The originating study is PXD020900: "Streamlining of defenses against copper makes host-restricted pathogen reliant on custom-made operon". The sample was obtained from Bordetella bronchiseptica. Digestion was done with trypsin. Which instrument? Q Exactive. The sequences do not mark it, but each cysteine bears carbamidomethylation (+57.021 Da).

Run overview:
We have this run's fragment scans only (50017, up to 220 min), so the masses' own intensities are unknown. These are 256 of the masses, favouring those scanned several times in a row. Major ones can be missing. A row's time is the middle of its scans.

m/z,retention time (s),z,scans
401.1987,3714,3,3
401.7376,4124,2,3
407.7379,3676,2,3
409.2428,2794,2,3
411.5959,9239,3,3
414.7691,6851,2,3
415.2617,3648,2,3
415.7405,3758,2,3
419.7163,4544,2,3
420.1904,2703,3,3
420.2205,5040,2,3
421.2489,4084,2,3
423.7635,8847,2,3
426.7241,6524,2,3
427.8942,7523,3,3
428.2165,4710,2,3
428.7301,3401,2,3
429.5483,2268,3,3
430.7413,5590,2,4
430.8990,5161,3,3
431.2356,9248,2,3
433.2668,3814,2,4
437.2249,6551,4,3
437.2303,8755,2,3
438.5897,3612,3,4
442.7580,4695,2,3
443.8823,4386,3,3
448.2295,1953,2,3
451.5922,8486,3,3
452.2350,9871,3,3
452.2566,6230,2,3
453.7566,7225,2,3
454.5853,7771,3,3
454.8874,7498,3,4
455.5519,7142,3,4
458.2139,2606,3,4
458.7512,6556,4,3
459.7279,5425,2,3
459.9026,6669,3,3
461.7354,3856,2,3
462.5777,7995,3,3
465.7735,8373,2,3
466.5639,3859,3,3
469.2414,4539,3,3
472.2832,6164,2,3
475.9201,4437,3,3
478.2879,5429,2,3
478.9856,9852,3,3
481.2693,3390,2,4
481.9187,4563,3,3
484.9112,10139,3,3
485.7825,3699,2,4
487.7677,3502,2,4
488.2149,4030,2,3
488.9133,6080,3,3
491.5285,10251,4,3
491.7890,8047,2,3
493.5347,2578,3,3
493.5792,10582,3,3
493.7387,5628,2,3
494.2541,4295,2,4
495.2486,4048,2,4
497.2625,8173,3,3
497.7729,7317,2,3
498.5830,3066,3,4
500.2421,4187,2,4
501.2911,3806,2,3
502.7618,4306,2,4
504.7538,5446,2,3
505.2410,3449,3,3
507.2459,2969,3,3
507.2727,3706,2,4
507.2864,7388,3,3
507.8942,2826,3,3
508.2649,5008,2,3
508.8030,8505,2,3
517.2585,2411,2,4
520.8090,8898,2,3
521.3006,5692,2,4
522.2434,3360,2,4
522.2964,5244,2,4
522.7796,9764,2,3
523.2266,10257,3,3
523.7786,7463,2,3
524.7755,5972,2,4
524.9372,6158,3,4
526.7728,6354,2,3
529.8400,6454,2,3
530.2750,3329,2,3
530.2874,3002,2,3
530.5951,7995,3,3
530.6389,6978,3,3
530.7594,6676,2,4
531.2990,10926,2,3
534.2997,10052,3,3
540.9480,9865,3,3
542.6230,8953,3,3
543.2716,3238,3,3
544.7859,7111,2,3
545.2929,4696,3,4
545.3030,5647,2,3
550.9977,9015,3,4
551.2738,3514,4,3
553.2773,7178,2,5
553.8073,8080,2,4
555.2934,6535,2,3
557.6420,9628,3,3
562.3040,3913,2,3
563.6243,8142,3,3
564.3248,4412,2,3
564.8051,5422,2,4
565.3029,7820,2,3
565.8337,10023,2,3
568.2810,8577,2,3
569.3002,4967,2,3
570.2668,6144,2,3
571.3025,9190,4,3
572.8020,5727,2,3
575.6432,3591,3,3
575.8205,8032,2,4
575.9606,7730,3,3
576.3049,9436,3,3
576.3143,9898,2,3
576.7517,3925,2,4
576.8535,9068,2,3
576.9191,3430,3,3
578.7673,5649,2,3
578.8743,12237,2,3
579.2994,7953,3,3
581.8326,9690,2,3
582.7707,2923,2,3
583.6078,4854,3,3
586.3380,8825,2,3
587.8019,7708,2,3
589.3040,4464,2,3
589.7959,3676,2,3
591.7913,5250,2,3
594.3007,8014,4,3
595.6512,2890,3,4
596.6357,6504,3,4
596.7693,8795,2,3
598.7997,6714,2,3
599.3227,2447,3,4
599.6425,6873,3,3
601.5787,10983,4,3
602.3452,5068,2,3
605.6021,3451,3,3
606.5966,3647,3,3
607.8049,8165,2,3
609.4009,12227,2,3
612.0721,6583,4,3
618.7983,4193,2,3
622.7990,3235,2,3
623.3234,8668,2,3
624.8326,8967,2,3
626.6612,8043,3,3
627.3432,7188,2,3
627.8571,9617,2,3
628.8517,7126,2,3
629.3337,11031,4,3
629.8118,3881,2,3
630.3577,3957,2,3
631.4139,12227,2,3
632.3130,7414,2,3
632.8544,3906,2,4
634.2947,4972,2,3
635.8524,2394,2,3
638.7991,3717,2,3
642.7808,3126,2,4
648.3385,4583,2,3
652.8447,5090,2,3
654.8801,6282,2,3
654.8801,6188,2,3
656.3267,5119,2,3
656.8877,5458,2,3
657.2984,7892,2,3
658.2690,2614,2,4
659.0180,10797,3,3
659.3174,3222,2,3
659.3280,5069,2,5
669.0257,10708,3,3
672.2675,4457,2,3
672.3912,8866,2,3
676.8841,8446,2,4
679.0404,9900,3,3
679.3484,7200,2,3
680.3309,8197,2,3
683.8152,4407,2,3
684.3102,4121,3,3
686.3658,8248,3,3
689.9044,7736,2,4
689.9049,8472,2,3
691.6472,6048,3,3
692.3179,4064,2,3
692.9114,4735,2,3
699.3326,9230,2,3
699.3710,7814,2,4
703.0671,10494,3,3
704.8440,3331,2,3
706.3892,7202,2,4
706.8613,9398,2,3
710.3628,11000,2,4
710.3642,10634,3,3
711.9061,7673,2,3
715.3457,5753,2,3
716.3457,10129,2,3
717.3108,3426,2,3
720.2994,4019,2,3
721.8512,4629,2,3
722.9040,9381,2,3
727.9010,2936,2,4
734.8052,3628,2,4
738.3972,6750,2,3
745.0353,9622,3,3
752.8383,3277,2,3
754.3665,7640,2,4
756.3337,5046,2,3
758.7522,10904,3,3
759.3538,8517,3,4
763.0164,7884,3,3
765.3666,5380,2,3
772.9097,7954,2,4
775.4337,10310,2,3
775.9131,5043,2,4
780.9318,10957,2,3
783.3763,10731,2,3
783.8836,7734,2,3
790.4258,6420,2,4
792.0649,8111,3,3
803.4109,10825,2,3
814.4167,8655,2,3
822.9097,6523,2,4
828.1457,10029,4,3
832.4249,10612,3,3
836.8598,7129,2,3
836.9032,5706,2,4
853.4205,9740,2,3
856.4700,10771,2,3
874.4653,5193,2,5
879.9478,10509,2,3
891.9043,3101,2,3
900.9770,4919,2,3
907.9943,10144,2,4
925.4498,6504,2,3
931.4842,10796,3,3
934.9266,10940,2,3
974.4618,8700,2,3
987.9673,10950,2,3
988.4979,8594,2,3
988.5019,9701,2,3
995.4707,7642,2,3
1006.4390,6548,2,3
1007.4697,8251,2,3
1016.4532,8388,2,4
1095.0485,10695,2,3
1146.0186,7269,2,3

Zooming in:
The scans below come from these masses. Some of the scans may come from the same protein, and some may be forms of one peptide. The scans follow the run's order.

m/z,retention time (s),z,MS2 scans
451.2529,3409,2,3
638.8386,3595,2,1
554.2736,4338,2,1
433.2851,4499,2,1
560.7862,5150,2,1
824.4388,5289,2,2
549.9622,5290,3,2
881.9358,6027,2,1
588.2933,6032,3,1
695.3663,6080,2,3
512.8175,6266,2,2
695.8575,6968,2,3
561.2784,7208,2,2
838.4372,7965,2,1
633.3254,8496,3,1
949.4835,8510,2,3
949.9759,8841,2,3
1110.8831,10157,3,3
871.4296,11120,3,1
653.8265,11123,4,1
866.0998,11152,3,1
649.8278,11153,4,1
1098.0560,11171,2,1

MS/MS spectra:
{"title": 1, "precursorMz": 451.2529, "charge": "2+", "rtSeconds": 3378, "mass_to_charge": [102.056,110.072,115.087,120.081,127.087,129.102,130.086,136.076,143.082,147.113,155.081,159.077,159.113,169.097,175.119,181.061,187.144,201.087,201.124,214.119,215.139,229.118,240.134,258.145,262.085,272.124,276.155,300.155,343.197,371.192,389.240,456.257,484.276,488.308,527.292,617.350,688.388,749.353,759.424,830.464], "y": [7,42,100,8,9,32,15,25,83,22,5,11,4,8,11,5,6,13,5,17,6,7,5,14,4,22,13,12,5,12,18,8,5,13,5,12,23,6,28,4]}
Leading candidate: AAAAEVLEK (99%)
Source protein: Ribonucleoside-diphosphate reductase (nrdA, A0A0H3LQT8)
Fragment assignments:
102.06,Imm-E
115.09,a2
129.10,y1-H2O
130.09,y1-NH3
143.08,b2
147.11,y1
201.09,internal AE
201.12,internal EV-CO
214.12,b3
229.12,internal EV
258.15,y2-H2O
272.12,internal AAE
276.16,y2
300.16,internal AEV
371.19,internal AAEV
389.24,y3
488.31,y4
617.35,y5
688.39,y6
759.42,y7
830.46,y8

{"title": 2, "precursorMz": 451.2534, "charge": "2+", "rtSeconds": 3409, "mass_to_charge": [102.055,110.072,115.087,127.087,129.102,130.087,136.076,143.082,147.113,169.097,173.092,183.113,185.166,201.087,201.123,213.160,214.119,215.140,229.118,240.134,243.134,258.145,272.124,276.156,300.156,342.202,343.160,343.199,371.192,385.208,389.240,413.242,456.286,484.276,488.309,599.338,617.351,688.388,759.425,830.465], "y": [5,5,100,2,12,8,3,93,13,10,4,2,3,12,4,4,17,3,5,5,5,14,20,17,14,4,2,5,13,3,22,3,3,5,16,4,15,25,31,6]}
The same precursor as scan 1. Recurring here: scan 1's y1, y2, y3, y4, y5, y6, y7 and y8.
Leading candidate: AAAAEVLEK (99%)
Source protein: Ribonucleoside-diphosphate reductase (nrdA, A0A0H3LQT8)
Fragment assignments:
102.06,Imm-E
115.09,a2
129.10,y1-H2O
130.09,y1-NH3
143.08,b2
147.11,y1
173.09,internal AE-CO
185.17,internal VL-CO
201.09,internal AE
201.12,internal EV-CO
213.16,internal VL
214.12,b3
215.14,internal LE-CO
229.12,internal EV
243.13,internal LE
258.15,y2-H2O
272.12,internal AAE
276.16,y2
300.16,internal AEV
342.20,internal EVL
343.16,internal AAAE
371.19,internal AAEV
389.24,y3
413.24,internal AEVL
488.31,y4
599.34,y5-H2O
617.35,y5
688.39,y6
759.43,y7
830.47,y8

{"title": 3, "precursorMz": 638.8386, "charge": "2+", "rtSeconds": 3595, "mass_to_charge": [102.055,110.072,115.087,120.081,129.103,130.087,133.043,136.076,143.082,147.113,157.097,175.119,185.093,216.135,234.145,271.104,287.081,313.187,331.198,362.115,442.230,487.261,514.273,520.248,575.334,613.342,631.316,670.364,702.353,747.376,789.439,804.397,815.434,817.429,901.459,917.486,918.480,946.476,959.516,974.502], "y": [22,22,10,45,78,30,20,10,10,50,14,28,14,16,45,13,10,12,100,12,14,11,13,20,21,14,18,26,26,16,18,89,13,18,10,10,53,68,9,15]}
Leading candidate: RNGSVVGFEPSK (99%)
Source protein: Ribonucleoside-diphosphate reductase (nrdA, A0A0H3LQT8)
Fragment assignments:
102.06,Imm-E
120.08,Imm-F
129.10,y1-H2O
130.09,y1-NH3
147.11,y1
157.10,internal VG
185.09,internal PS
216.14,y2-H2O
234.15,y2
313.19,y3-H2O
331.20,y3
442.23,y4-H2O
514.27,b5
613.34,b6
670.36,b7
789.44,a8
817.43,b8
918.48,a9
946.48,b9
Probable second peptide in the scan: GSCGIGGGIGGGSSR/2 at m/z 639.80, with y1 175.12, b4 362.12, y6 520.25, y9 747.38, y10 804.40, y11 917.49, y12 974.50

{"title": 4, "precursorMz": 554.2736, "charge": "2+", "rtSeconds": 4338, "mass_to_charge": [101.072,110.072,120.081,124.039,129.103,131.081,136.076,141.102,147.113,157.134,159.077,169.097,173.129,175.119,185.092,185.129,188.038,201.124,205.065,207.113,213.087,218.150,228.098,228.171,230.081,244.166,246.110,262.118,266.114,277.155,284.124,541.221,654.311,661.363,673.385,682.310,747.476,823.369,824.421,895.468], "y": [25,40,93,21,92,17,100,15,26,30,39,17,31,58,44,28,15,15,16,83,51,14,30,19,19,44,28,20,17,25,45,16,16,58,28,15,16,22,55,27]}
Leading candidate: DPAYSQVTAR (90%)
Source protein: Ribonucleoside-diphosphate reductase (nrdA, A0A0H3LQT8)
Fragment assignments:
101.07,Imm-Q
136.08,Imm-Y
175.12,y1
185.09,a2
213.09,b2
266.11,b3-H2O
284.12,b3
661.36,y6
824.42,y7
895.47,y8

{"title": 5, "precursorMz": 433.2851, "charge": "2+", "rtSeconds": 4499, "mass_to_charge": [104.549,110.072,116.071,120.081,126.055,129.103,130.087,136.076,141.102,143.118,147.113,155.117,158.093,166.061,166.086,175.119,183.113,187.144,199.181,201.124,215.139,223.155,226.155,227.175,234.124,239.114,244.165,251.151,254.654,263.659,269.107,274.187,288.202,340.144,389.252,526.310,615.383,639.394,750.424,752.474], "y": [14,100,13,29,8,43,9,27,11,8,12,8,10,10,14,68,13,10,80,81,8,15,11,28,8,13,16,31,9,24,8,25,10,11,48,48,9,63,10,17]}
Leading candidate: LLLHTIR (99%)
Source protein: Ribonucleoside-diphosphate reductase (nrdA, A0A0H3LQT8)
Fragment assignments:
110.07,Imm-H
158.09,y1-NH3
175.12,y1
187.14,internal TI-CO
199.18,a2
215.14,internal TI
223.16,internal LH-CO
227.18,b2
239.11,internal HT
251.15,internal LH
254.65,y4-H2O^2
263.66,y4^2
288.20,y2
389.25,y3
526.31,y4
639.39,y5
752.47,y6

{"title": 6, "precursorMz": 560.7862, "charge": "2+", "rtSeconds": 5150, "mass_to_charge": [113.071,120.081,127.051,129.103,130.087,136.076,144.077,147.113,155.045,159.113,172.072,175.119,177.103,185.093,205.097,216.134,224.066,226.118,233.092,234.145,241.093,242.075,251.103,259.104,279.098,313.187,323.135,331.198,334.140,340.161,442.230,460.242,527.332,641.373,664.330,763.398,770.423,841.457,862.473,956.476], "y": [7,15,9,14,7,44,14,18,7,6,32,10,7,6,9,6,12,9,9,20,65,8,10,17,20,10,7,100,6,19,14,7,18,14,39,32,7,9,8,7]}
Compared with scan 3, this peptide measures about 156.10 Da lighter. The peaks in common include scan 3's y1, y2 and y3.
Leading candidate: NGSVVGFEPSK (99%)
Source protein: Ribonucleoside-diphosphate reductase (nrdA, A0A0H3LQT8)
Fragment assignments:
120.08,Imm-F
129.10,y1-H2O
130.09,y1-NH3
144.08,a2
147.11,y1
155.05,b2-NH3
172.07,b2
177.10,internal GF-CO
185.09,internal PS
205.10,internal GF
216.13,y2-H2O
234.15,y2
241.09,b3-H2O
242.08,b3-NH3
259.10,b3
313.19,y3-H2O
331.20,y3
334.14,internal GFE
340.16,b4-H2O
442.23,y4-H2O
460.24,y4
664.33,y6
763.40,y7
862.47,y8
Probable second peptide in the scan: YDAENPAALR/2 at m/z 560.28, with y1 175.12, b2 279.10, y5 527.33, y6 641.37, y8 841.46, y9 956.48

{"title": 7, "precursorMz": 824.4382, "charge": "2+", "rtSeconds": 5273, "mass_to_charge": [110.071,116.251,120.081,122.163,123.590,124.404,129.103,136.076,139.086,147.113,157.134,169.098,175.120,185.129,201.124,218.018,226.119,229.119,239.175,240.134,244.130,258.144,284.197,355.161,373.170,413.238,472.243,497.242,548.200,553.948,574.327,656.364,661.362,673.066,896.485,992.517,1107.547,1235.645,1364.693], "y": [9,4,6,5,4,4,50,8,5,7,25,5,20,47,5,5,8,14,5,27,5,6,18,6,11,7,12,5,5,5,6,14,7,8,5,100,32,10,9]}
Leading candidate: ALVEKDPAYSQVTAR (99%)
Source protein: Ribonucleoside-diphosphate reductase (nrdA, A0A0H3LQT8)
Fragment assignments:
136.08,Imm-Y
157.13,a2
169.10,internal PA
175.12,y1
185.13,b2
201.12,internal VT
229.12,internal VE
240.13,internal EK-H2O
244.13,internal KD
258.14,internal EK
284.20,b3
355.16,internal EKD-H2O
373.17,internal EKD
413.24,b4
472.24,internal VEKD
574.33,y5
656.36,b6
661.36,y6
992.52,y9
1107.55,y10
1235.65,y11
1364.69,y12

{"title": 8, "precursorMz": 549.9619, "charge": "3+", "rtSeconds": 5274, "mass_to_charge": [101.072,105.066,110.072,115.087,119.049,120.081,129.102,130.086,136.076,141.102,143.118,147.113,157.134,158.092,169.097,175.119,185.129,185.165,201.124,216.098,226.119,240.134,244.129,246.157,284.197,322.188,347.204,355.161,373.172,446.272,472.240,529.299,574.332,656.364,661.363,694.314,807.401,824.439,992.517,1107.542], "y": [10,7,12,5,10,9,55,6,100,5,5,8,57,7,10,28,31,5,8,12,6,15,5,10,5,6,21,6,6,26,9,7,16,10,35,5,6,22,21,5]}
The same neutral mass as scan 7, at another charge and at about the same time. Shared peaks include scan 7's b2, b3, b6, y1, y5, y6, y9 and y10.
Leading candidate: ALVEKDPAYSQVTAR (99%)
Source protein: Ribonucleoside-diphosphate reductase (nrdA, A0A0H3LQT8)
Fragment assignments:
101.07,Imm-Q
136.08,Imm-Y
141.10,internal PA-CO
157.13,a2
158.09,y1-NH3
169.10,internal PA
175.12,y1
185.13,b2
201.12,internal VT
216.10,internal SQ
244.13,internal KD
246.16,y2
284.20,b3
347.20,y3
355.16,internal EKD-H2O
373.17,internal EKD
446.27,y4
472.24,internal VEKD
574.33,y5
656.36,b6
661.36,y6
807.40,y7-NH3
824.44,parent^2
992.52,y9
1107.54,y10

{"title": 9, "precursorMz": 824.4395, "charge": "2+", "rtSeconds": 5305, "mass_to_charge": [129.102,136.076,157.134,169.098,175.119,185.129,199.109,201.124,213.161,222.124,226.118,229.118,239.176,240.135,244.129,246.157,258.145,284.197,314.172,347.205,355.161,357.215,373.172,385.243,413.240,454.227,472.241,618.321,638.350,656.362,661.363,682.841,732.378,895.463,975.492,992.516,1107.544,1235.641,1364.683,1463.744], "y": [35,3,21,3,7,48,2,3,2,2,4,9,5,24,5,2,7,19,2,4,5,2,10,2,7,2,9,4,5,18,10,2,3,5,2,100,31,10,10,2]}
The same neutral mass as scan 8, at another charge. Recurring here: that scan's b3, b6, y1, y2, y3, y6, y9 and y10.
Leading candidate: ALVEKDPAYSQVTAR (99%)
Source protein: Ribonucleoside-diphosphate reductase (nrdA, A0A0H3LQT8)
Fragment assignments:
136.08,Imm-Y
157.13,a2
169.10,internal PA
175.12,y1
185.13,b2
201.12,internal VT
213.16,internal LV
229.12,internal VE
240.14,internal EK-H2O
244.13,internal KD
246.16,y2
258.15,internal EK
284.20,b3
347.21,y3
355.16,internal EKD-H2O
357.22,internal VEK
373.17,internal EKD
385.24,a4
413.24,b4
472.24,internal VEKD
618.32,y11^2
638.35,b6-H2O
656.36,b6
661.36,y6
682.84,y12^2
732.38,y13^2
895.46,y8
975.49,y9-NH3
992.52,y9
1107.54,y10
1235.64,y11
1364.68,y12
1463.74,y13

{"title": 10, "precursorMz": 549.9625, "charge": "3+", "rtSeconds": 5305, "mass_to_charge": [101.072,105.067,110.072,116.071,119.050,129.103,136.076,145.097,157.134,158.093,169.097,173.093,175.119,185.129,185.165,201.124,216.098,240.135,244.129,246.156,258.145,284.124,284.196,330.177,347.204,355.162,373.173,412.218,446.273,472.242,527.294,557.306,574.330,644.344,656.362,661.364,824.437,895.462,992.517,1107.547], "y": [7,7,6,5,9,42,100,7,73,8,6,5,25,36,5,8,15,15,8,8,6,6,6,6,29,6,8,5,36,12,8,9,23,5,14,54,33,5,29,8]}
Same neutral mass as scan 9, at another charge and at about the same time. The peaks in common include scan 9's b6, y1, y2, y3, y6, y8, y9 and y10.
Leading candidate: ALVEKDPAYSQVTAR (99%)
Source protein: Ribonucleoside-diphosphate reductase (nrdA, A0A0H3LQT8)
Fragment assignments:
101.07,Imm-Q
136.08,Imm-Y
145.10,internal TA-CO
157.13,a2
158.09,y1-NH3
169.10,internal PA
173.09,internal TA
175.12,y1
185.13,b2
201.12,internal VT
216.10,internal SQ
240.14,internal EK-H2O
244.13,internal KD
246.16,y2
258.15,internal EK
284.12,internal DPA
284.20,b3
330.18,y3-NH3
347.20,y3
355.16,internal EKD-H2O
373.17,internal EKD
412.22,internal KDPA
446.27,y4
472.24,internal VEKD
557.31,y5-NH3
574.33,y5
656.36,b6
661.36,y6
824.44,parent^2
895.46,y8
992.52,y9
1107.55,y10

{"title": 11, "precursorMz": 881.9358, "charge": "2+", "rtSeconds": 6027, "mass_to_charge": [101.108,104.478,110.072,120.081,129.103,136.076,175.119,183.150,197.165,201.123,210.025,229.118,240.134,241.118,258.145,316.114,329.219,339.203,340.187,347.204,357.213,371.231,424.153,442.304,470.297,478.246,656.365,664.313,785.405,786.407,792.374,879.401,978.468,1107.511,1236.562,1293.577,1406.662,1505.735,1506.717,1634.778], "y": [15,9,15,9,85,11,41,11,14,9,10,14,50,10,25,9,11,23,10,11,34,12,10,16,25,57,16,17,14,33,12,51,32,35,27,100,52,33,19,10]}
Leading candidate: KEVLGEEVSQADMATR (99%)
Source protein: Ribonucleoside-diphosphate reductase (nrdA, A0A0H3LQT8)
Fragment assignments:
101.11,a1
175.12,y1
201.12,internal EV-CO
229.12,internal EV
240.13,b2-H2O
241.12,b2-NH3
258.15,b2
316.11,internal GEE
329.22,a3
339.20,b3-H2O
340.19,b3-NH3
347.20,y3
357.21,b3
442.30,a4
470.30,b4
478.25,y4
656.37,b6
664.31,y6
785.41,b7
792.37,y7
879.40,y8
978.47,y9
1107.51,y10
1236.56,y11
1293.58,y12
1406.66,y13
1505.74,y14
1634.78,y15

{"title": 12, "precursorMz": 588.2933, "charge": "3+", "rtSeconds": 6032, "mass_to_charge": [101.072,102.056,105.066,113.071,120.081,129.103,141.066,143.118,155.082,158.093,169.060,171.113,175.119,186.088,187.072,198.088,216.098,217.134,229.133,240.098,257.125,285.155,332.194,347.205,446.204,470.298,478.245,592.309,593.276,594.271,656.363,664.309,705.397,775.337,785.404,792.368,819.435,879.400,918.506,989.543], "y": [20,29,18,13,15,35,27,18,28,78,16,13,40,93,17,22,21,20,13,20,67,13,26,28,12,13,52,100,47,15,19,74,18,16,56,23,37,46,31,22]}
Same neutral mass as scan 11, in a different charge state and at about the same time. Shared peaks include scan 11's b6, b7, y1, y3, y4, y6, y7 and y8.
Leading candidate: KEVLGEEVSQADMATR (99%)
Source protein: Ribonucleoside-diphosphate reductase (nrdA, A0A0H3LQT8)
Fragment assignments:
101.07,Imm-Q
102.06,Imm-E
158.09,y1-NH3
175.12,y1
347.21,y3
470.30,b4
478.25,y4
593.28,y5
656.36,b6
664.31,y6
775.34,y7-NH3
785.40,b7
792.37,y7
879.40,y8
Probable second peptide in the scan: NAAVNLPYGGAK/2 at m/z 587.81, with b2 186.09, b3 257.13, y4 332.19, y6 592.31, y7 705.40, y8 819.44, y9 918.51, y10 989.54

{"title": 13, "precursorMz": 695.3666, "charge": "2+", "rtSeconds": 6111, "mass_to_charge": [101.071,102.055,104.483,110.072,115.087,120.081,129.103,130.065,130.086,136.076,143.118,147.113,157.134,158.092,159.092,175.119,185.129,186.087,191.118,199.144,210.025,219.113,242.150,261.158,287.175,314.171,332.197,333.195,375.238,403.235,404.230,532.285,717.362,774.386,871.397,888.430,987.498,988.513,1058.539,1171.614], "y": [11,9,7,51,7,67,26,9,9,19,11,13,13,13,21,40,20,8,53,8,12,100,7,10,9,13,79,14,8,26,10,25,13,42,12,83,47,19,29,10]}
Leading candidate: AFLAVNGGQGAASAR (99%)
Source protein: Ribonucleoside-diphosphate reductase (nrdA, A0A0H3LQT8)
Fragment assignments:
101.07,Imm-Q
120.08,Imm-F
157.13,internal LA-CO
158.09,y1-NH3
175.12,y1
185.13,internal LA
186.09,internal GQ
191.12,a2
219.11,b2
261.16,internal FL
332.20,b3
375.24,a4
403.24,b4
404.23,y4
532.29,y6
717.36,y8
774.39,y9
871.40,y10-NH3
888.43,y10
987.50,y11
1058.54,y12
1171.61,y13

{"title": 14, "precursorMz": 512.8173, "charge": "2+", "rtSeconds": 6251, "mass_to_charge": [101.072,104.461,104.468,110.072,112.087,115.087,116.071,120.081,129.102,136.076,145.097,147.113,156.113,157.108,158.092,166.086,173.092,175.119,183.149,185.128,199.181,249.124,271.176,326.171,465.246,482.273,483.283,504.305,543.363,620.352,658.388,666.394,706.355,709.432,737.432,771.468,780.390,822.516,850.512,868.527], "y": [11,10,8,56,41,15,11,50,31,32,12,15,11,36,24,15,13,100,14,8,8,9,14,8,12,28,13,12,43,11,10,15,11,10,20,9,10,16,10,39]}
Leading candidate: RPLDLAALR (99%)
Source protein: Ribonucleoside-diphosphate reductase (nrdA, A0A0H3LQT8)
Fragment assignments:
112.09,Imm-R-NH3
157.11,y1-H2O
158.09,y1-NH3
175.12,y1
185.13,internal LA
271.18,y2-NH3
326.17,internal PLD
465.25,b4-NH3
482.27,b4
504.31,parent-NH3^2
543.36,y5
658.39,y6
666.39,b6
709.43,a7
737.43,b7
771.47,y7
822.52,a8
850.51,b8
868.53,y8

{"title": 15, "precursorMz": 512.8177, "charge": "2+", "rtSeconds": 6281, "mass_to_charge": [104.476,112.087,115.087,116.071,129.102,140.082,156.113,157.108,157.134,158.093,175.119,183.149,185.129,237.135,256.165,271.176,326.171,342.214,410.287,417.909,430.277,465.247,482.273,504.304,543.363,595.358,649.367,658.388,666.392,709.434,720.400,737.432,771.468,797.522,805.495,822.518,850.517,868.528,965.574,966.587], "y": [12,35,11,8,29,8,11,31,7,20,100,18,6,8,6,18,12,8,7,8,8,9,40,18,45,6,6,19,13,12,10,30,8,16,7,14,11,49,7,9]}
Same precursor as scan 14. Recurring here: that scan's b6, b7, b8, y1, y5, y6, y7 and y8.
Leading candidate: RPLDLAALR (99%)
Source protein: Ribonucleoside-diphosphate reductase (nrdA, A0A0H3LQT8)
Fragment assignments:
112.09,Imm-R-NH3
157.11,y1-H2O
157.13,internal LA-CO
158.09,y1-NH3
175.12,y1
185.13,internal LA
237.14,b2-NH3
256.17,internal LAA
271.18,y2-NH3
326.17,internal PLD
342.21,y3-NH3
430.28,y4
465.25,b4-NH3
482.27,b4
504.30,parent-NH3^2
543.36,y5
595.36,b5
649.37,b6-NH3
658.39,y6
666.39,b6
709.43,a7
720.40,b7-NH3
737.43,b7
771.47,y7
822.52,a8
850.52,b8
868.53,y8

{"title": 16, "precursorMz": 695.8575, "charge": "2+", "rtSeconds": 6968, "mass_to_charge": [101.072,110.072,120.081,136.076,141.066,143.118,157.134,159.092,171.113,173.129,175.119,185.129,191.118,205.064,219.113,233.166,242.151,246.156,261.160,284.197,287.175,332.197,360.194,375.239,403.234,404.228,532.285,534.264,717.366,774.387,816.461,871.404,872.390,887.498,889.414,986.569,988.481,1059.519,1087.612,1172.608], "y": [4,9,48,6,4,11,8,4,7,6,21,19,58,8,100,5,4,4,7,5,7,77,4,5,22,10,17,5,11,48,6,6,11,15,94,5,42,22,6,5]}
Against scan 13, this peptide measures about 0.98 Da heavier. The peaks in common include scan 13's b2, b3, b4, y1, y4, y6, y8 and y9. Shifted by that mass: scan 13's y10 to 889.41, y11 to 988.48, y12 to 1059.52, y13 to 1172.61.
Leading candidate: AFLAVN[+0.9840]GGQGAASAR (99%)
Source protein: Ribonucleoside-diphosphate reductase (nrdA, A0A0H3LQT8)
Fragment assignments:
101.07,Imm-Q
120.08,Imm-F
143.12,internal AV-CO
157.13,internal LA-CO
171.11,internal AV
175.12,y1
185.13,internal LA
191.12,a2
219.11,b2
233.17,internal FL-CO
246.16,y2
261.16,internal FL
284.20,internal LAV
332.20,b3
375.24,a4
403.23,b4
404.23,y4
532.29,y6
717.37,y8
774.39,y9
871.40,y10-H2O
872.39,y10-NH3
889.41,y10
988.48,y11
1059.52,y12
1172.61,y13

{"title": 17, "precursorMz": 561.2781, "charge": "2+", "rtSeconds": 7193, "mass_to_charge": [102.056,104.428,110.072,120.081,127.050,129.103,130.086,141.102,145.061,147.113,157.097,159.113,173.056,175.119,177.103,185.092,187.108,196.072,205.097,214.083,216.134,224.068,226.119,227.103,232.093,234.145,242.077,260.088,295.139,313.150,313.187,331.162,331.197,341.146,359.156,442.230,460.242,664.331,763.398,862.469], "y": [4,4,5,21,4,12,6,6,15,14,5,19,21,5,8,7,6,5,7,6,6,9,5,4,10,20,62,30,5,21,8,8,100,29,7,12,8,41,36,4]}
Relative to scan 6, the neutral mass is about 0.98 Da heavier. Recurring here: that scan's y1, y2, y3, y4, y6, y7 and y8. Moved by the same mass: scan 6's b2 to 173.06, b3 to 260.09.
Leading candidate: N[+0.9840]GSVVGFEPSK (99%)
Source protein: Ribonucleoside-diphosphate reductase (nrdA, A0A0H3LQT8)
Fragment assignments:
102.06,Imm-E
120.08,Imm-F
129.10,y1-H2O
130.09,y1-NH3
145.06,a2
147.11,y1
157.10,internal VG
159.11,internal SV-CO
173.06,b2
177.10,internal GF-CO
185.09,internal PS
187.11,internal SV
205.10,internal GF
216.13,y2-H2O
227.10,internal EP
232.09,a3
234.15,y2
242.08,b3-H2O
260.09,b3
313.19,y3-H2O
331.16,a4
331.20,y3
341.15,b4-H2O
359.16,b4
442.23,y4-H2O
460.24,y4
664.33,y6
763.40,y7
862.47,y8

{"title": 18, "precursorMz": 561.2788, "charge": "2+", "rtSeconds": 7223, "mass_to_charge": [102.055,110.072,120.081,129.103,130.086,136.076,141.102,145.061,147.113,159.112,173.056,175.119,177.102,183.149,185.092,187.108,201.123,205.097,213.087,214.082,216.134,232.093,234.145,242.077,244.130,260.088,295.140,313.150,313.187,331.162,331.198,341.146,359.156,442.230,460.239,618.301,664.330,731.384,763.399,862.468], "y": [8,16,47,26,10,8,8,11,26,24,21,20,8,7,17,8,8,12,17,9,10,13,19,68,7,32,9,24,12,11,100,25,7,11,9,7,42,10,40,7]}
Same precursor as scan 17. Shared peaks include that scan's b4, y1, y2, y3, y4, y6, y7 and y8.
Leading candidate: N[+0.9840]GSVVGFEPSK (99%)
Source protein: Ribonucleoside-diphosphate reductase (nrdA, A0A0H3LQT8)
Fragment assignments:
102.06,Imm-E
120.08,Imm-F
129.10,y1-H2O
130.09,y1-NH3
145.06,a2
147.11,y1
159.11,internal SV-CO
173.06,b2
177.10,internal GF-CO
185.09,internal PS
187.11,internal SV
205.10,internal GF
216.13,y2-H2O
232.09,a3
234.15,y2
242.08,b3-H2O
244.13,internal GSV
260.09,b3
313.19,y3-H2O
331.16,a4
331.20,y3
341.15,b4-H2O
359.16,b4
442.23,y4-H2O
460.24,y4
664.33,y6
763.40,y7
862.47,y8

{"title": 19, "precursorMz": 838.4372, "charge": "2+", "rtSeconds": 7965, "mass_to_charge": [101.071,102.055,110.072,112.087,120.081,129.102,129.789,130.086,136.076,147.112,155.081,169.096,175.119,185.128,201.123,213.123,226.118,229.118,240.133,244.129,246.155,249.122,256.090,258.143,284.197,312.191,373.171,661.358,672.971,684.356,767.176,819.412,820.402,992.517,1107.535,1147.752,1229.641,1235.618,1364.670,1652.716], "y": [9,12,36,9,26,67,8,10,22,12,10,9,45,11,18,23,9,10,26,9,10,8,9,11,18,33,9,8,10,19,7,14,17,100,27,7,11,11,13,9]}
Against scan 10, this peptide measures about 27.99 Da heavier. The peaks in common include scan 10's y1, y2, y6, y9 and y10. Shifted by that mass: that scan's b2 to 213.12, b3 to 312.19, b6 to 684.36.
Leading candidate: [+27.9949]-ALVEKDPAYSQVTAR (85%)
Source protein: Ribonucleoside-diphosphate reductase (nrdA, A0A0H3LQT8)
Fragment assignments:
101.07,Imm-Q
102.06,Imm-E
112.09,Imm-R-NH3
136.08,Imm-Y
169.10,internal PA
175.12,y1
185.13,a2
201.12,internal VT
213.12,b2
229.12,internal VE
240.13,internal EK-H2O
244.13,internal KD
246.16,y2
258.14,internal EK
284.20,a3
312.19,b3
373.17,internal EKD
661.36,y6
684.36,b6
992.52,y9
1107.54,y10
1235.62,y11
1364.67,y12

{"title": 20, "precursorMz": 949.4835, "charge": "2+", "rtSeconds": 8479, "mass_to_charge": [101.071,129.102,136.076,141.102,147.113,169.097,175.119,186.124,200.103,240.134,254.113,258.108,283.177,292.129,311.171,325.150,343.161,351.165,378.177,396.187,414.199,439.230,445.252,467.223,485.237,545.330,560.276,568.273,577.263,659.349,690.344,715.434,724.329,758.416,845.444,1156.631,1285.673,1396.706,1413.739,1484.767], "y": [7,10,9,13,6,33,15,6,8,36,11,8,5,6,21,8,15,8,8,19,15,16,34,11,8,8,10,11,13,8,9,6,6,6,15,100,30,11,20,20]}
Leading candidate: SSPAAAQEPTLSVVDNGVR (99%)
Source protein: Ribonucleoside-diphosphate reductase (nrdA, A0A0H3LQT8)
Fragment assignments:
101.07,Imm-Q
141.10,internal PA-CO
169.10,internal PA
175.12,y1
200.10,internal AQ
240.13,internal PAA
254.11,b3-H2O
258.11,internal QE
311.17,internal PAAA
325.15,b4-H2O
343.16,b4
396.19,b5-H2O
414.20,b5
439.23,internal PAAAQ
445.25,y4
467.22,b6-H2O
485.24,b6
560.28,y5
568.27,internal PAAAQE
659.35,y6
724.33,b8-H2O
758.42,y7
845.44,y8
1156.63,y11
1285.67,y12
1396.71,y13-NH3
1413.74,y13
1484.77,y14

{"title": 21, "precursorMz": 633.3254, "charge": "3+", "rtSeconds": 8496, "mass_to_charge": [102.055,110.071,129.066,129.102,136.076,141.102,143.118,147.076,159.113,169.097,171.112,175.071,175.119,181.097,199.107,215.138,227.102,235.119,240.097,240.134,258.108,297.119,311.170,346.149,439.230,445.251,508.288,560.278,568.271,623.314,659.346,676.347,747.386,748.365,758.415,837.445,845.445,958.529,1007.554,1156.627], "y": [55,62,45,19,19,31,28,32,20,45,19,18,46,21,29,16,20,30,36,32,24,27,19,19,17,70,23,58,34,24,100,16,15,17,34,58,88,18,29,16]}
The same neutral mass as scan 20, in a different charge state and at about the same time. Shared peaks include scan 20's y1, y4, y5, y6, y7, y8 and y11.
Leading candidate: SSPAAAQEPTLSVVDNGVR (99%)
Source protein: Ribonucleoside-diphosphate reductase (nrdA, A0A0H3LQT8)
Fragment assignments:
102.06,Imm-E
147.08,a2
175.07,b2
175.12,y1
240.13,internal PAA
311.17,internal PAAA
439.23,internal PAAAQ
445.25,y4
560.28,y5
568.27,internal PAAAQE
659.35,y6
758.42,y7
845.45,y8
958.53,y9
1156.63,y11
Probable second peptide in the scan: EQGITIDVAYR/2 at m/z 632.83, with b2 258.11, y4 508.29, y5 623.31, y7 837.45, y9 1007.55

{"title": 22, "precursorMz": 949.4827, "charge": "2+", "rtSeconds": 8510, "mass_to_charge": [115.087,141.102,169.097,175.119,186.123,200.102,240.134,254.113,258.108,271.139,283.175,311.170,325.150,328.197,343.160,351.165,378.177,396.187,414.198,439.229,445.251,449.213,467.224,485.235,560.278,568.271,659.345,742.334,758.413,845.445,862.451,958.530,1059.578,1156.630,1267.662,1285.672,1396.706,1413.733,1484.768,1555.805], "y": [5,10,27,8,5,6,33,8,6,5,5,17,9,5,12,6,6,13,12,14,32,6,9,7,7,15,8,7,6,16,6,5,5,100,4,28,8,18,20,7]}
Same precursor as scan 20. Recurring here: that scan's y5, y6, y7, y8, y11, y12, y13 and y14.
Leading candidate: SSPAAAQEPTLSVVDNGVR (99%)
Source protein: Ribonucleoside-diphosphate reductase (nrdA, A0A0H3LQT8)
Fragment assignments:
141.10,internal PA-CO
169.10,internal PA
175.12,y1
200.10,internal AQ
240.13,internal PAA
254.11,b3-H2O
258.11,internal QE
271.14,internal AAQ
311.17,internal PAAA
325.15,b4-H2O
343.16,b4
396.19,b5-H2O
414.20,b5
439.23,internal PAAAQ
445.25,y4
467.22,b6-H2O
485.24,b6
560.28,y5
568.27,internal PAAAQE
659.35,y6
742.33,b8
758.41,y7
845.45,y8
862.45,y17^2
958.53,y9
1059.58,y10
1156.63,y11
1267.66,y12-H2O
1285.67,y12
1396.71,y13-NH3
1413.73,y13
1484.77,y14
1555.81,y15

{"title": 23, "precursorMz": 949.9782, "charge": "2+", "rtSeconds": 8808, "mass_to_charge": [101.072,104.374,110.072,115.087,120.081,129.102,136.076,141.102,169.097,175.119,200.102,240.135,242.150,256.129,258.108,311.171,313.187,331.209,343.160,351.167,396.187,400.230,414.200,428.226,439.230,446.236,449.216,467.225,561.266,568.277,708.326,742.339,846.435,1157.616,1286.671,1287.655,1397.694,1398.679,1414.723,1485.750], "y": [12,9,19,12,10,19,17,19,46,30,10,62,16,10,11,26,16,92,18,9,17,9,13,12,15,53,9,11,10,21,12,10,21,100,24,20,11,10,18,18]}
Against scan 21, this peptide measures about 0.99 Da heavier. Shared peaks include scan 21's y1. Shifted by that mass: scan 21's y4 to 446.24, y5 to 561.27, y8 to 846.44, y11 to 1157.62.
Leading candidate: SSPAAAQEPTLSVVDN[+0.9840]GVR (99%)
Source protein: Ribonucleoside-diphosphate reductase (nrdA, A0A0H3LQT8)
Fragment assignments:
101.07,Imm-Q
141.10,internal PA-CO
169.10,internal PA
175.12,y1
200.10,internal AQ
240.14,internal PAA
256.13,internal SPA
258.11,internal QE
311.17,internal PAAA
331.21,y3
343.16,b4
396.19,b5-H2O
414.20,b5
428.23,y4-H2O
439.23,internal PAAAQ
446.24,y4
467.23,b6-H2O
561.27,y5
568.28,internal PAAAQE
742.34,b8
846.44,y8
1157.62,y11
1286.67,y12
1397.69,y13-NH3
1414.72,y13
1485.75,y14

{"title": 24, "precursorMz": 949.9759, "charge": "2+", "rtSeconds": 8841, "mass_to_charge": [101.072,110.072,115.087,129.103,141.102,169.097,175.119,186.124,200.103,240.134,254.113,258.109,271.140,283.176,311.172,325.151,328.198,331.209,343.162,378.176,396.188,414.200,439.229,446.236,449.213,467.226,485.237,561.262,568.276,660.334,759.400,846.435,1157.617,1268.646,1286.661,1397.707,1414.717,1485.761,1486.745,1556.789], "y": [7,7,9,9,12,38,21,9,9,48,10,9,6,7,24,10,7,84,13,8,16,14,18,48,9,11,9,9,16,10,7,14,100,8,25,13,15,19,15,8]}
The same precursor as scan 23. Recurring here: scan 23's y3, y4, y5, y8, y11, y12, y13 and y14.
Leading candidate: SSPAAAQEPTLSVVDN[+0.9840]GVR (99%)
Source protein: Ribonucleoside-diphosphate reductase (nrdA, A0A0H3LQT8)
Fragment assignments:
101.07,Imm-Q
141.10,internal PA-CO
169.10,internal PA
175.12,y1
200.10,internal AQ
240.13,internal PAA
254.11,b3-H2O
258.11,internal QE
271.14,internal AAQ
311.17,internal PAAA
325.15,b4-H2O
331.21,y3
343.16,b4
396.19,b5-H2O
414.20,b5
439.23,internal PAAAQ
446.24,y4
467.23,b6-H2O
485.24,b6
561.26,y5
568.28,internal PAAAQE
660.33,y6
759.40,y7
846.44,y8
1157.62,y11
1268.65,y12-H2O
1286.66,y12
1414.72,y13
1485.76,y14
1556.79,y15

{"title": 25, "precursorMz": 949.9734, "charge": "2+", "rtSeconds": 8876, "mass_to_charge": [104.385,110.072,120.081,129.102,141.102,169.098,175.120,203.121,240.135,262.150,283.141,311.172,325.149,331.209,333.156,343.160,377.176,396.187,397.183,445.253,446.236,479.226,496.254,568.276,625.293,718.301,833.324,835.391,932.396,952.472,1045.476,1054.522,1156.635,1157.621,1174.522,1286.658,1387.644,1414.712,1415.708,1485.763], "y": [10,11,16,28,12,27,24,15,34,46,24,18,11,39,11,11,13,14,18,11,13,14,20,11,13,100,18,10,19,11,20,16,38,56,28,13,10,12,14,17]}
The same precursor as scan 24. Shared peaks include that scan's b4, y1, y3, y4, y11, y12, y13 and y14.
Leading candidate: SSPAAAQEPTLSVVDN[+0.9840]GVR (90%)
Source protein: Ribonucleoside-diphosphate reductase (nrdA, A0A0H3LQT8)
Fragment assignments:
175.12,y1
240.14,internal PAA
311.17,internal PAAA
325.15,b4-H2O
331.21,y3
343.16,b4
396.19,b5-H2O
446.24,y4
568.28,internal PAAAQE
1157.62,y11
1286.66,y12
1414.71,y13
1415.71,y13 iso1
1485.76,y14

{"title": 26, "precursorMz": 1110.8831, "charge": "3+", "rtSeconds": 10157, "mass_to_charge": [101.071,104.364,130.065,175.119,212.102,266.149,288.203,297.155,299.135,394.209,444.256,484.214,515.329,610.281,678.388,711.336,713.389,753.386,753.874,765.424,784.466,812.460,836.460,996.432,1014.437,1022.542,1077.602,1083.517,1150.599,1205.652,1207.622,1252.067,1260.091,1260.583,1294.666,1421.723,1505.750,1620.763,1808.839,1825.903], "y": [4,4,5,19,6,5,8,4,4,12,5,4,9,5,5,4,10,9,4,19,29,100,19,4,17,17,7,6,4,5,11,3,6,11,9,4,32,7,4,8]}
Leading candidate: SVTRPTAVPPAQSETSTDPNSGQWASYNIIR (99%)
Source protein: Ribonucleoside-diphosphate reductase (nrdA, A0A0H3LQT8)
Fragment assignments:
101.07,Imm-Q
175.12,y1
212.10,internal PN
266.15,internal PPA
288.20,y2
297.16,internal PAQ
299.14,internal PNS
394.21,internal PPAQ
444.26,b4
484.21,internal PNSGQ
515.33,y4
610.28,internal PPAQSE
678.39,y5
713.39,b7
753.39,y13^2
765.42,y6
784.47,a8
812.46,b8
836.46,y7
1022.54,y8
1077.60,b11
1150.60,y9
1205.65,b12
1207.62,y10
1260.09,y23^2
1260.58,y23^2 iso1
1294.67,y11
1421.72,b14
1505.75,y13
1620.76,y14
1808.84,y16
1825.90,b18

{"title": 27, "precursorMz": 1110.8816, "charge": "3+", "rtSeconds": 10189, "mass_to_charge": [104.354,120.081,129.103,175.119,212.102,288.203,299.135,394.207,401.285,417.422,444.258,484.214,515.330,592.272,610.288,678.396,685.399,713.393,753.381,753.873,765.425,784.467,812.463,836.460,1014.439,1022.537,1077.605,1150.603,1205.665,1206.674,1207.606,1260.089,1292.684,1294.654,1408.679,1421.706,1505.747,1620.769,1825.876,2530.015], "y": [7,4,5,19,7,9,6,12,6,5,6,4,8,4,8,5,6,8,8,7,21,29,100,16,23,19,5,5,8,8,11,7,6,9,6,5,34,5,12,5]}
Same precursor as scan 26. The peaks in common include scan 26's y8, y9, y10, y11, y13, y13^2, y14 and y23^2.
Leading candidate: SVTRPTAVPPAQSETSTDPNSGQWASYNIIR (99%)
Source protein: Ribonucleoside-diphosphate reductase (nrdA, A0A0H3LQT8)
Fragment assignments:
175.12,y1
212.10,internal PN
288.20,y2
299.14,internal PNS
394.21,internal PPAQ
401.29,y3
444.26,b4
484.21,internal PNSGQ
515.33,y4
678.40,y5
685.40,a7
713.39,b7
753.38,y13^2
765.43,y6
784.47,a8
812.46,b8
836.46,y7
1022.54,y8
1077.61,b11
1150.60,y9
1205.67,b12
1206.67,b12 iso1
1207.61,y10
1260.09,y23^2
1292.68,b13
1294.65,y11
1408.68,y12
1505.75,y13
1620.77,y14
1825.88,b18

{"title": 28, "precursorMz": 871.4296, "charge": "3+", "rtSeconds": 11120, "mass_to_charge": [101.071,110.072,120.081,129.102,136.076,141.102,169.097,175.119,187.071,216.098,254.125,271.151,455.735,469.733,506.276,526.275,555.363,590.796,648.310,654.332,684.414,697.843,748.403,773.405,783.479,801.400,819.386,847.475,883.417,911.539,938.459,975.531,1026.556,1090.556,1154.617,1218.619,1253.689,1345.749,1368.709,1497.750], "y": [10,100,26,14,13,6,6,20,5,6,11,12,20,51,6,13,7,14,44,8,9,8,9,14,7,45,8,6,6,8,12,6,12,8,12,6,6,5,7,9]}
Leading candidate: NRPAGGTFHIEDVQDQVELALM[+15.9949]R (90%)
Source protein: Ribonucleoside-diphosphate reductase (nrdA, A0A0H3LQT8)
Fragment assignments:
101.07,Imm-Q
110.07,Imm-H
120.08,Imm-F
141.10,internal PA-CO
169.10,internal PA
175.12,y1
216.10,internal GGT
254.13,b2-NH3
271.15,b2
469.73,b9^2
506.28,y4
526.28,b10^2
555.36,y5-CH4SO
590.80,b11^2
648.31,b12^2
654.33,b7
697.84,b13^2
748.40,y6
773.41,a8
801.40,b8
819.39,b15^2
847.48,y7
883.42,b16^2
938.46,b9
975.53,y8
1026.56,y9-CH4SO
1090.56,y9
1154.62,y10-CH4SO
1218.62,y10
1253.69,y11-CH4SO
1368.71,y12-CH4SO
1497.75,y13-CH4SO

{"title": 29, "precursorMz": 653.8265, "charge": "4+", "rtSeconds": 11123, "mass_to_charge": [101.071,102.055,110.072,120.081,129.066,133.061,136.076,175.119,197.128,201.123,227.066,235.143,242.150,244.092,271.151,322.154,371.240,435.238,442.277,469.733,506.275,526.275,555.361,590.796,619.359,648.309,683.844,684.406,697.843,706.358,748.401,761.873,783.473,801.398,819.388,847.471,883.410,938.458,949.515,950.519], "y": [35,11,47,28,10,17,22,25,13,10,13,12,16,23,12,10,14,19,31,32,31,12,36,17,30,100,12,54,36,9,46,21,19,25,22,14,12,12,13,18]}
The same neutral mass as scan 28, in a different charge state and at about the same time. The peaks in common include that scan's b12^2, b13^2, b15^2, b16^2, y1, y4, y6 and y7.
Leading candidate: NRPAGGTFHIEDVQDQVELALM[+15.9949]R (99%)
Source protein: Ribonucleoside-diphosphate reductase (nrdA, A0A0H3LQT8)
Fragment assignments:
101.07,Imm-Q
102.06,Imm-E
110.07,Imm-H
120.08,Imm-F
129.07,internal AG
175.12,y1
244.09,internal QD
271.15,b2
322.15,y2
371.24,y3-CH4SO
435.24,y3
442.28,y4-CH4SO
469.73,b9^2
506.28,y4
526.28,b10^2
555.36,y5-CH4SO
590.80,b11^2
619.36,y5
648.31,b12^2
684.41,y6-CH4SO
697.84,b13^2
748.40,y6
761.87,b14^2
783.47,y7-CH4SO
801.40,b8
819.39,b15^2
847.47,y7
883.41,b16^2
938.46,b9

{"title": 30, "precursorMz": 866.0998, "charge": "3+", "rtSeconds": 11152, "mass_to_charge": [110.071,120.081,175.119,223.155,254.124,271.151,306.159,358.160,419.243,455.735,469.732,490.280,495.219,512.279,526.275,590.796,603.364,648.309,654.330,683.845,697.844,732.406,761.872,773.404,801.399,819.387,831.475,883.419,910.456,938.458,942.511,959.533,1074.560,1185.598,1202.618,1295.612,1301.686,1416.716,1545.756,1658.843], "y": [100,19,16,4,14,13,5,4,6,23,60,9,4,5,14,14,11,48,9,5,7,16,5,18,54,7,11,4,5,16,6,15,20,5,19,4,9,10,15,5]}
Relative to scan 28, the neutral mass is about 15.99 Da lighter. Shared peaks include scan 28's b9^2, b10^2, b11^2, b12^2, b13^2, b15^2, b16^2 and y1. Moved by the same mass: that scan's y4 to 490.28, y6 to 732.41, y7 to 831.48, y8 to 959.53, y9 to 1074.56.
Leading candidate: NRPAGGTFHIEDVQDQVELALMR (99%)
Source protein: Ribonucleoside-diphosphate reductase (nrdA, A0A0H3LQT8)
Fragment assignments:
110.07,Imm-H
120.08,Imm-F
175.12,y1
254.12,b2-NH3
271.15,b2
306.16,y2
358.16,internal IED
419.24,y3
469.73,b9^2
490.28,y4
495.22,internal HIED
526.28,b10^2
590.80,b11^2
603.36,y5
648.31,b12^2
654.33,b7
697.84,b13^2
732.41,y6
761.87,b14^2
773.40,a8
801.40,b8
819.39,b15^2
831.48,y7
883.42,b16^2
938.46,b9
942.51,y8-NH3
959.53,y8
1074.56,y9
1185.60,y10-NH3
1202.62,y10
1295.61,b12
1301.69,y11
1416.72,y12
1545.76,y13
1658.84,y14

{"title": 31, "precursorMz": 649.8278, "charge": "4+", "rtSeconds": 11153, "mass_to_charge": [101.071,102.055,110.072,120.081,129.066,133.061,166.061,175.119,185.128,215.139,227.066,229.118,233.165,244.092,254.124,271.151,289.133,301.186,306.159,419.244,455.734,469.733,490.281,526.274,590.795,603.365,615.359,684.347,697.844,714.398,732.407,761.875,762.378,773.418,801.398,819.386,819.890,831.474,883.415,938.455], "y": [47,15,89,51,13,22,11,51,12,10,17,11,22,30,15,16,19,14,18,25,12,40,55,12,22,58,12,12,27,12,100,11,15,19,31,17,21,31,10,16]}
Same neutral mass as scan 30, at another charge and at about the same time. Recurring here: scan 30's b16^2, y1, y2, y3, y4, y5, y6 and y7.
Leading candidate: NRPAGGTFHIEDVQDQVELALMR (99%)
Source protein: Ribonucleoside-diphosphate reductase (nrdA, A0A0H3LQT8)
Fragment assignments:
101.07,Imm-Q
102.06,Imm-E
110.07,Imm-H
120.08,Imm-F
129.07,internal AG
175.12,y1
185.13,internal LA
229.12,internal VE
244.09,internal QD
254.12,b2-NH3
271.15,b2
289.13,y2-NH3
306.16,y2
419.24,y3
469.73,b9^2
490.28,y4
526.27,b10^2
590.80,b11^2
603.37,y5
697.84,b13^2
714.40,y6-H2O
732.41,y6
761.88,b14^2
762.38,b14^2 iso1
801.40,b8
819.39,b15^2
819.89,b15^2 iso1
831.47,y7
883.42,b16^2
938.46,b9

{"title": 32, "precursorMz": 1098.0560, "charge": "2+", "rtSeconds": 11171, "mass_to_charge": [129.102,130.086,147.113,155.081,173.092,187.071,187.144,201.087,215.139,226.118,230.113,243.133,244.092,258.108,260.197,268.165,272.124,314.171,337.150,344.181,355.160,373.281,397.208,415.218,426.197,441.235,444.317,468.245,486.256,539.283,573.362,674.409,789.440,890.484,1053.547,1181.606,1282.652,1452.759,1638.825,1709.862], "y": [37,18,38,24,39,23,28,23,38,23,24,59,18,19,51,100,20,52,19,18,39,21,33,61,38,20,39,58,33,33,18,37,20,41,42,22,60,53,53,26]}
Leading candidate: ATIEAAGEGLTQYTDTEAILK (99%)
Source protein: Ribonucleoside-diphosphate reductase (nrdA, A0A0H3LQT8)
Fragment assignments:
129.10,y1-H2O
130.09,y1-NH3
147.11,y1
155.08,b2-H2O
173.09,b2
187.07,internal GE
187.14,internal TI-CO
201.09,internal EA
215.14,internal TI
230.11,internal TQ
243.13,internal IE
244.09,internal GEG
258.11,internal AGE
260.20,y2
268.17,b3-H2O
272.12,internal EAA
314.17,internal IEA
344.18,internal TIE
373.28,y3
397.21,b4-H2O
415.22,b4
444.32,y4
468.25,b5-H2O
486.26,b5
539.28,b6-H2O
573.36,y5
674.41,y6
789.44,y7
890.48,y8
1053.55,y9
1181.61,y10
1282.65,y11
1452.76,y13
1638.83,y15
1709.86,y16

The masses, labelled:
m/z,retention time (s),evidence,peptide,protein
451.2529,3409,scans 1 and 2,AAAAEVLEK,nrdA
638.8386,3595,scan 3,RNGSVVGFEPSK,nrdA
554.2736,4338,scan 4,DPAYSQVTAR,nrdA
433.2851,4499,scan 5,LLLHTIR,nrdA
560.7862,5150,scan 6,NGSVVGFEPSK,nrdA
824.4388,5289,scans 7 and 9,ALVEKDPAYSQVTAR,nrdA
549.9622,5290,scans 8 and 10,ALVEKDPAYSQVTAR,nrdA
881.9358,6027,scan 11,KEVLGEEVSQADMATR,nrdA
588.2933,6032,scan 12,KEVLGEEVSQADMATR,nrdA
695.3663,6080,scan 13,AFLAVNGGQGAASAR,nrdA
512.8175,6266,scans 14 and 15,RPLDLAALR,nrdA
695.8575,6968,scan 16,AFLAVN[+0.9840]GGQGAASAR,nrdA
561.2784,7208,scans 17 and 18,N[+0.9840]GSVVGFEPSK,nrdA
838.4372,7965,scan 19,[+27.9949]-ALVEKDPAYSQVTAR,nrdA
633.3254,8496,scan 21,SSPAAAQEPTLSVVDNGVR,nrdA
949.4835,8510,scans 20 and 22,SSPAAAQEPTLSVVDNGVR,nrdA
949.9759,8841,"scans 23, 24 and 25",SSPAAAQEPTLSVVDN[+0.9840]GVR,nrdA
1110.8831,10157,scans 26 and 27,SVTRPTAVPPAQSETSTDPNSGQWASYNIIR,nrdA
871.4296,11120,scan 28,NRPAGGTFHIEDVQDQVELALM[+15.9949]R,nrdA
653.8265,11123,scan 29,NRPAGGTFHIEDVQDQVELALM[+15.9949]R,nrdA
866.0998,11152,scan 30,NRPAGGTFHIEDVQDQVELALMR,nrdA
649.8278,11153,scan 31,NRPAGGTFHIEDVQDQVELALMR,nrdA
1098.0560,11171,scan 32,ATIEAAGEGLTQYTDTEAILK,nrdA

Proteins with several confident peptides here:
- Scans 1, 2, 3, 4, 5, 6, 7, 8, 9, 10, 11, 12, 13, 14, 15, 16, 17, 18, 19, 20, 21, 22, 23, 24, 25, 26, 27, 28, 29, 30, 31 and 32: 13 peptides of Ribonucleoside-diphosphate reductase (nrdA, A0A0H3LQT8). These scans cover residues 7-49, 57-71, 90-112, 134-191 and 216-253 of its 975 residues.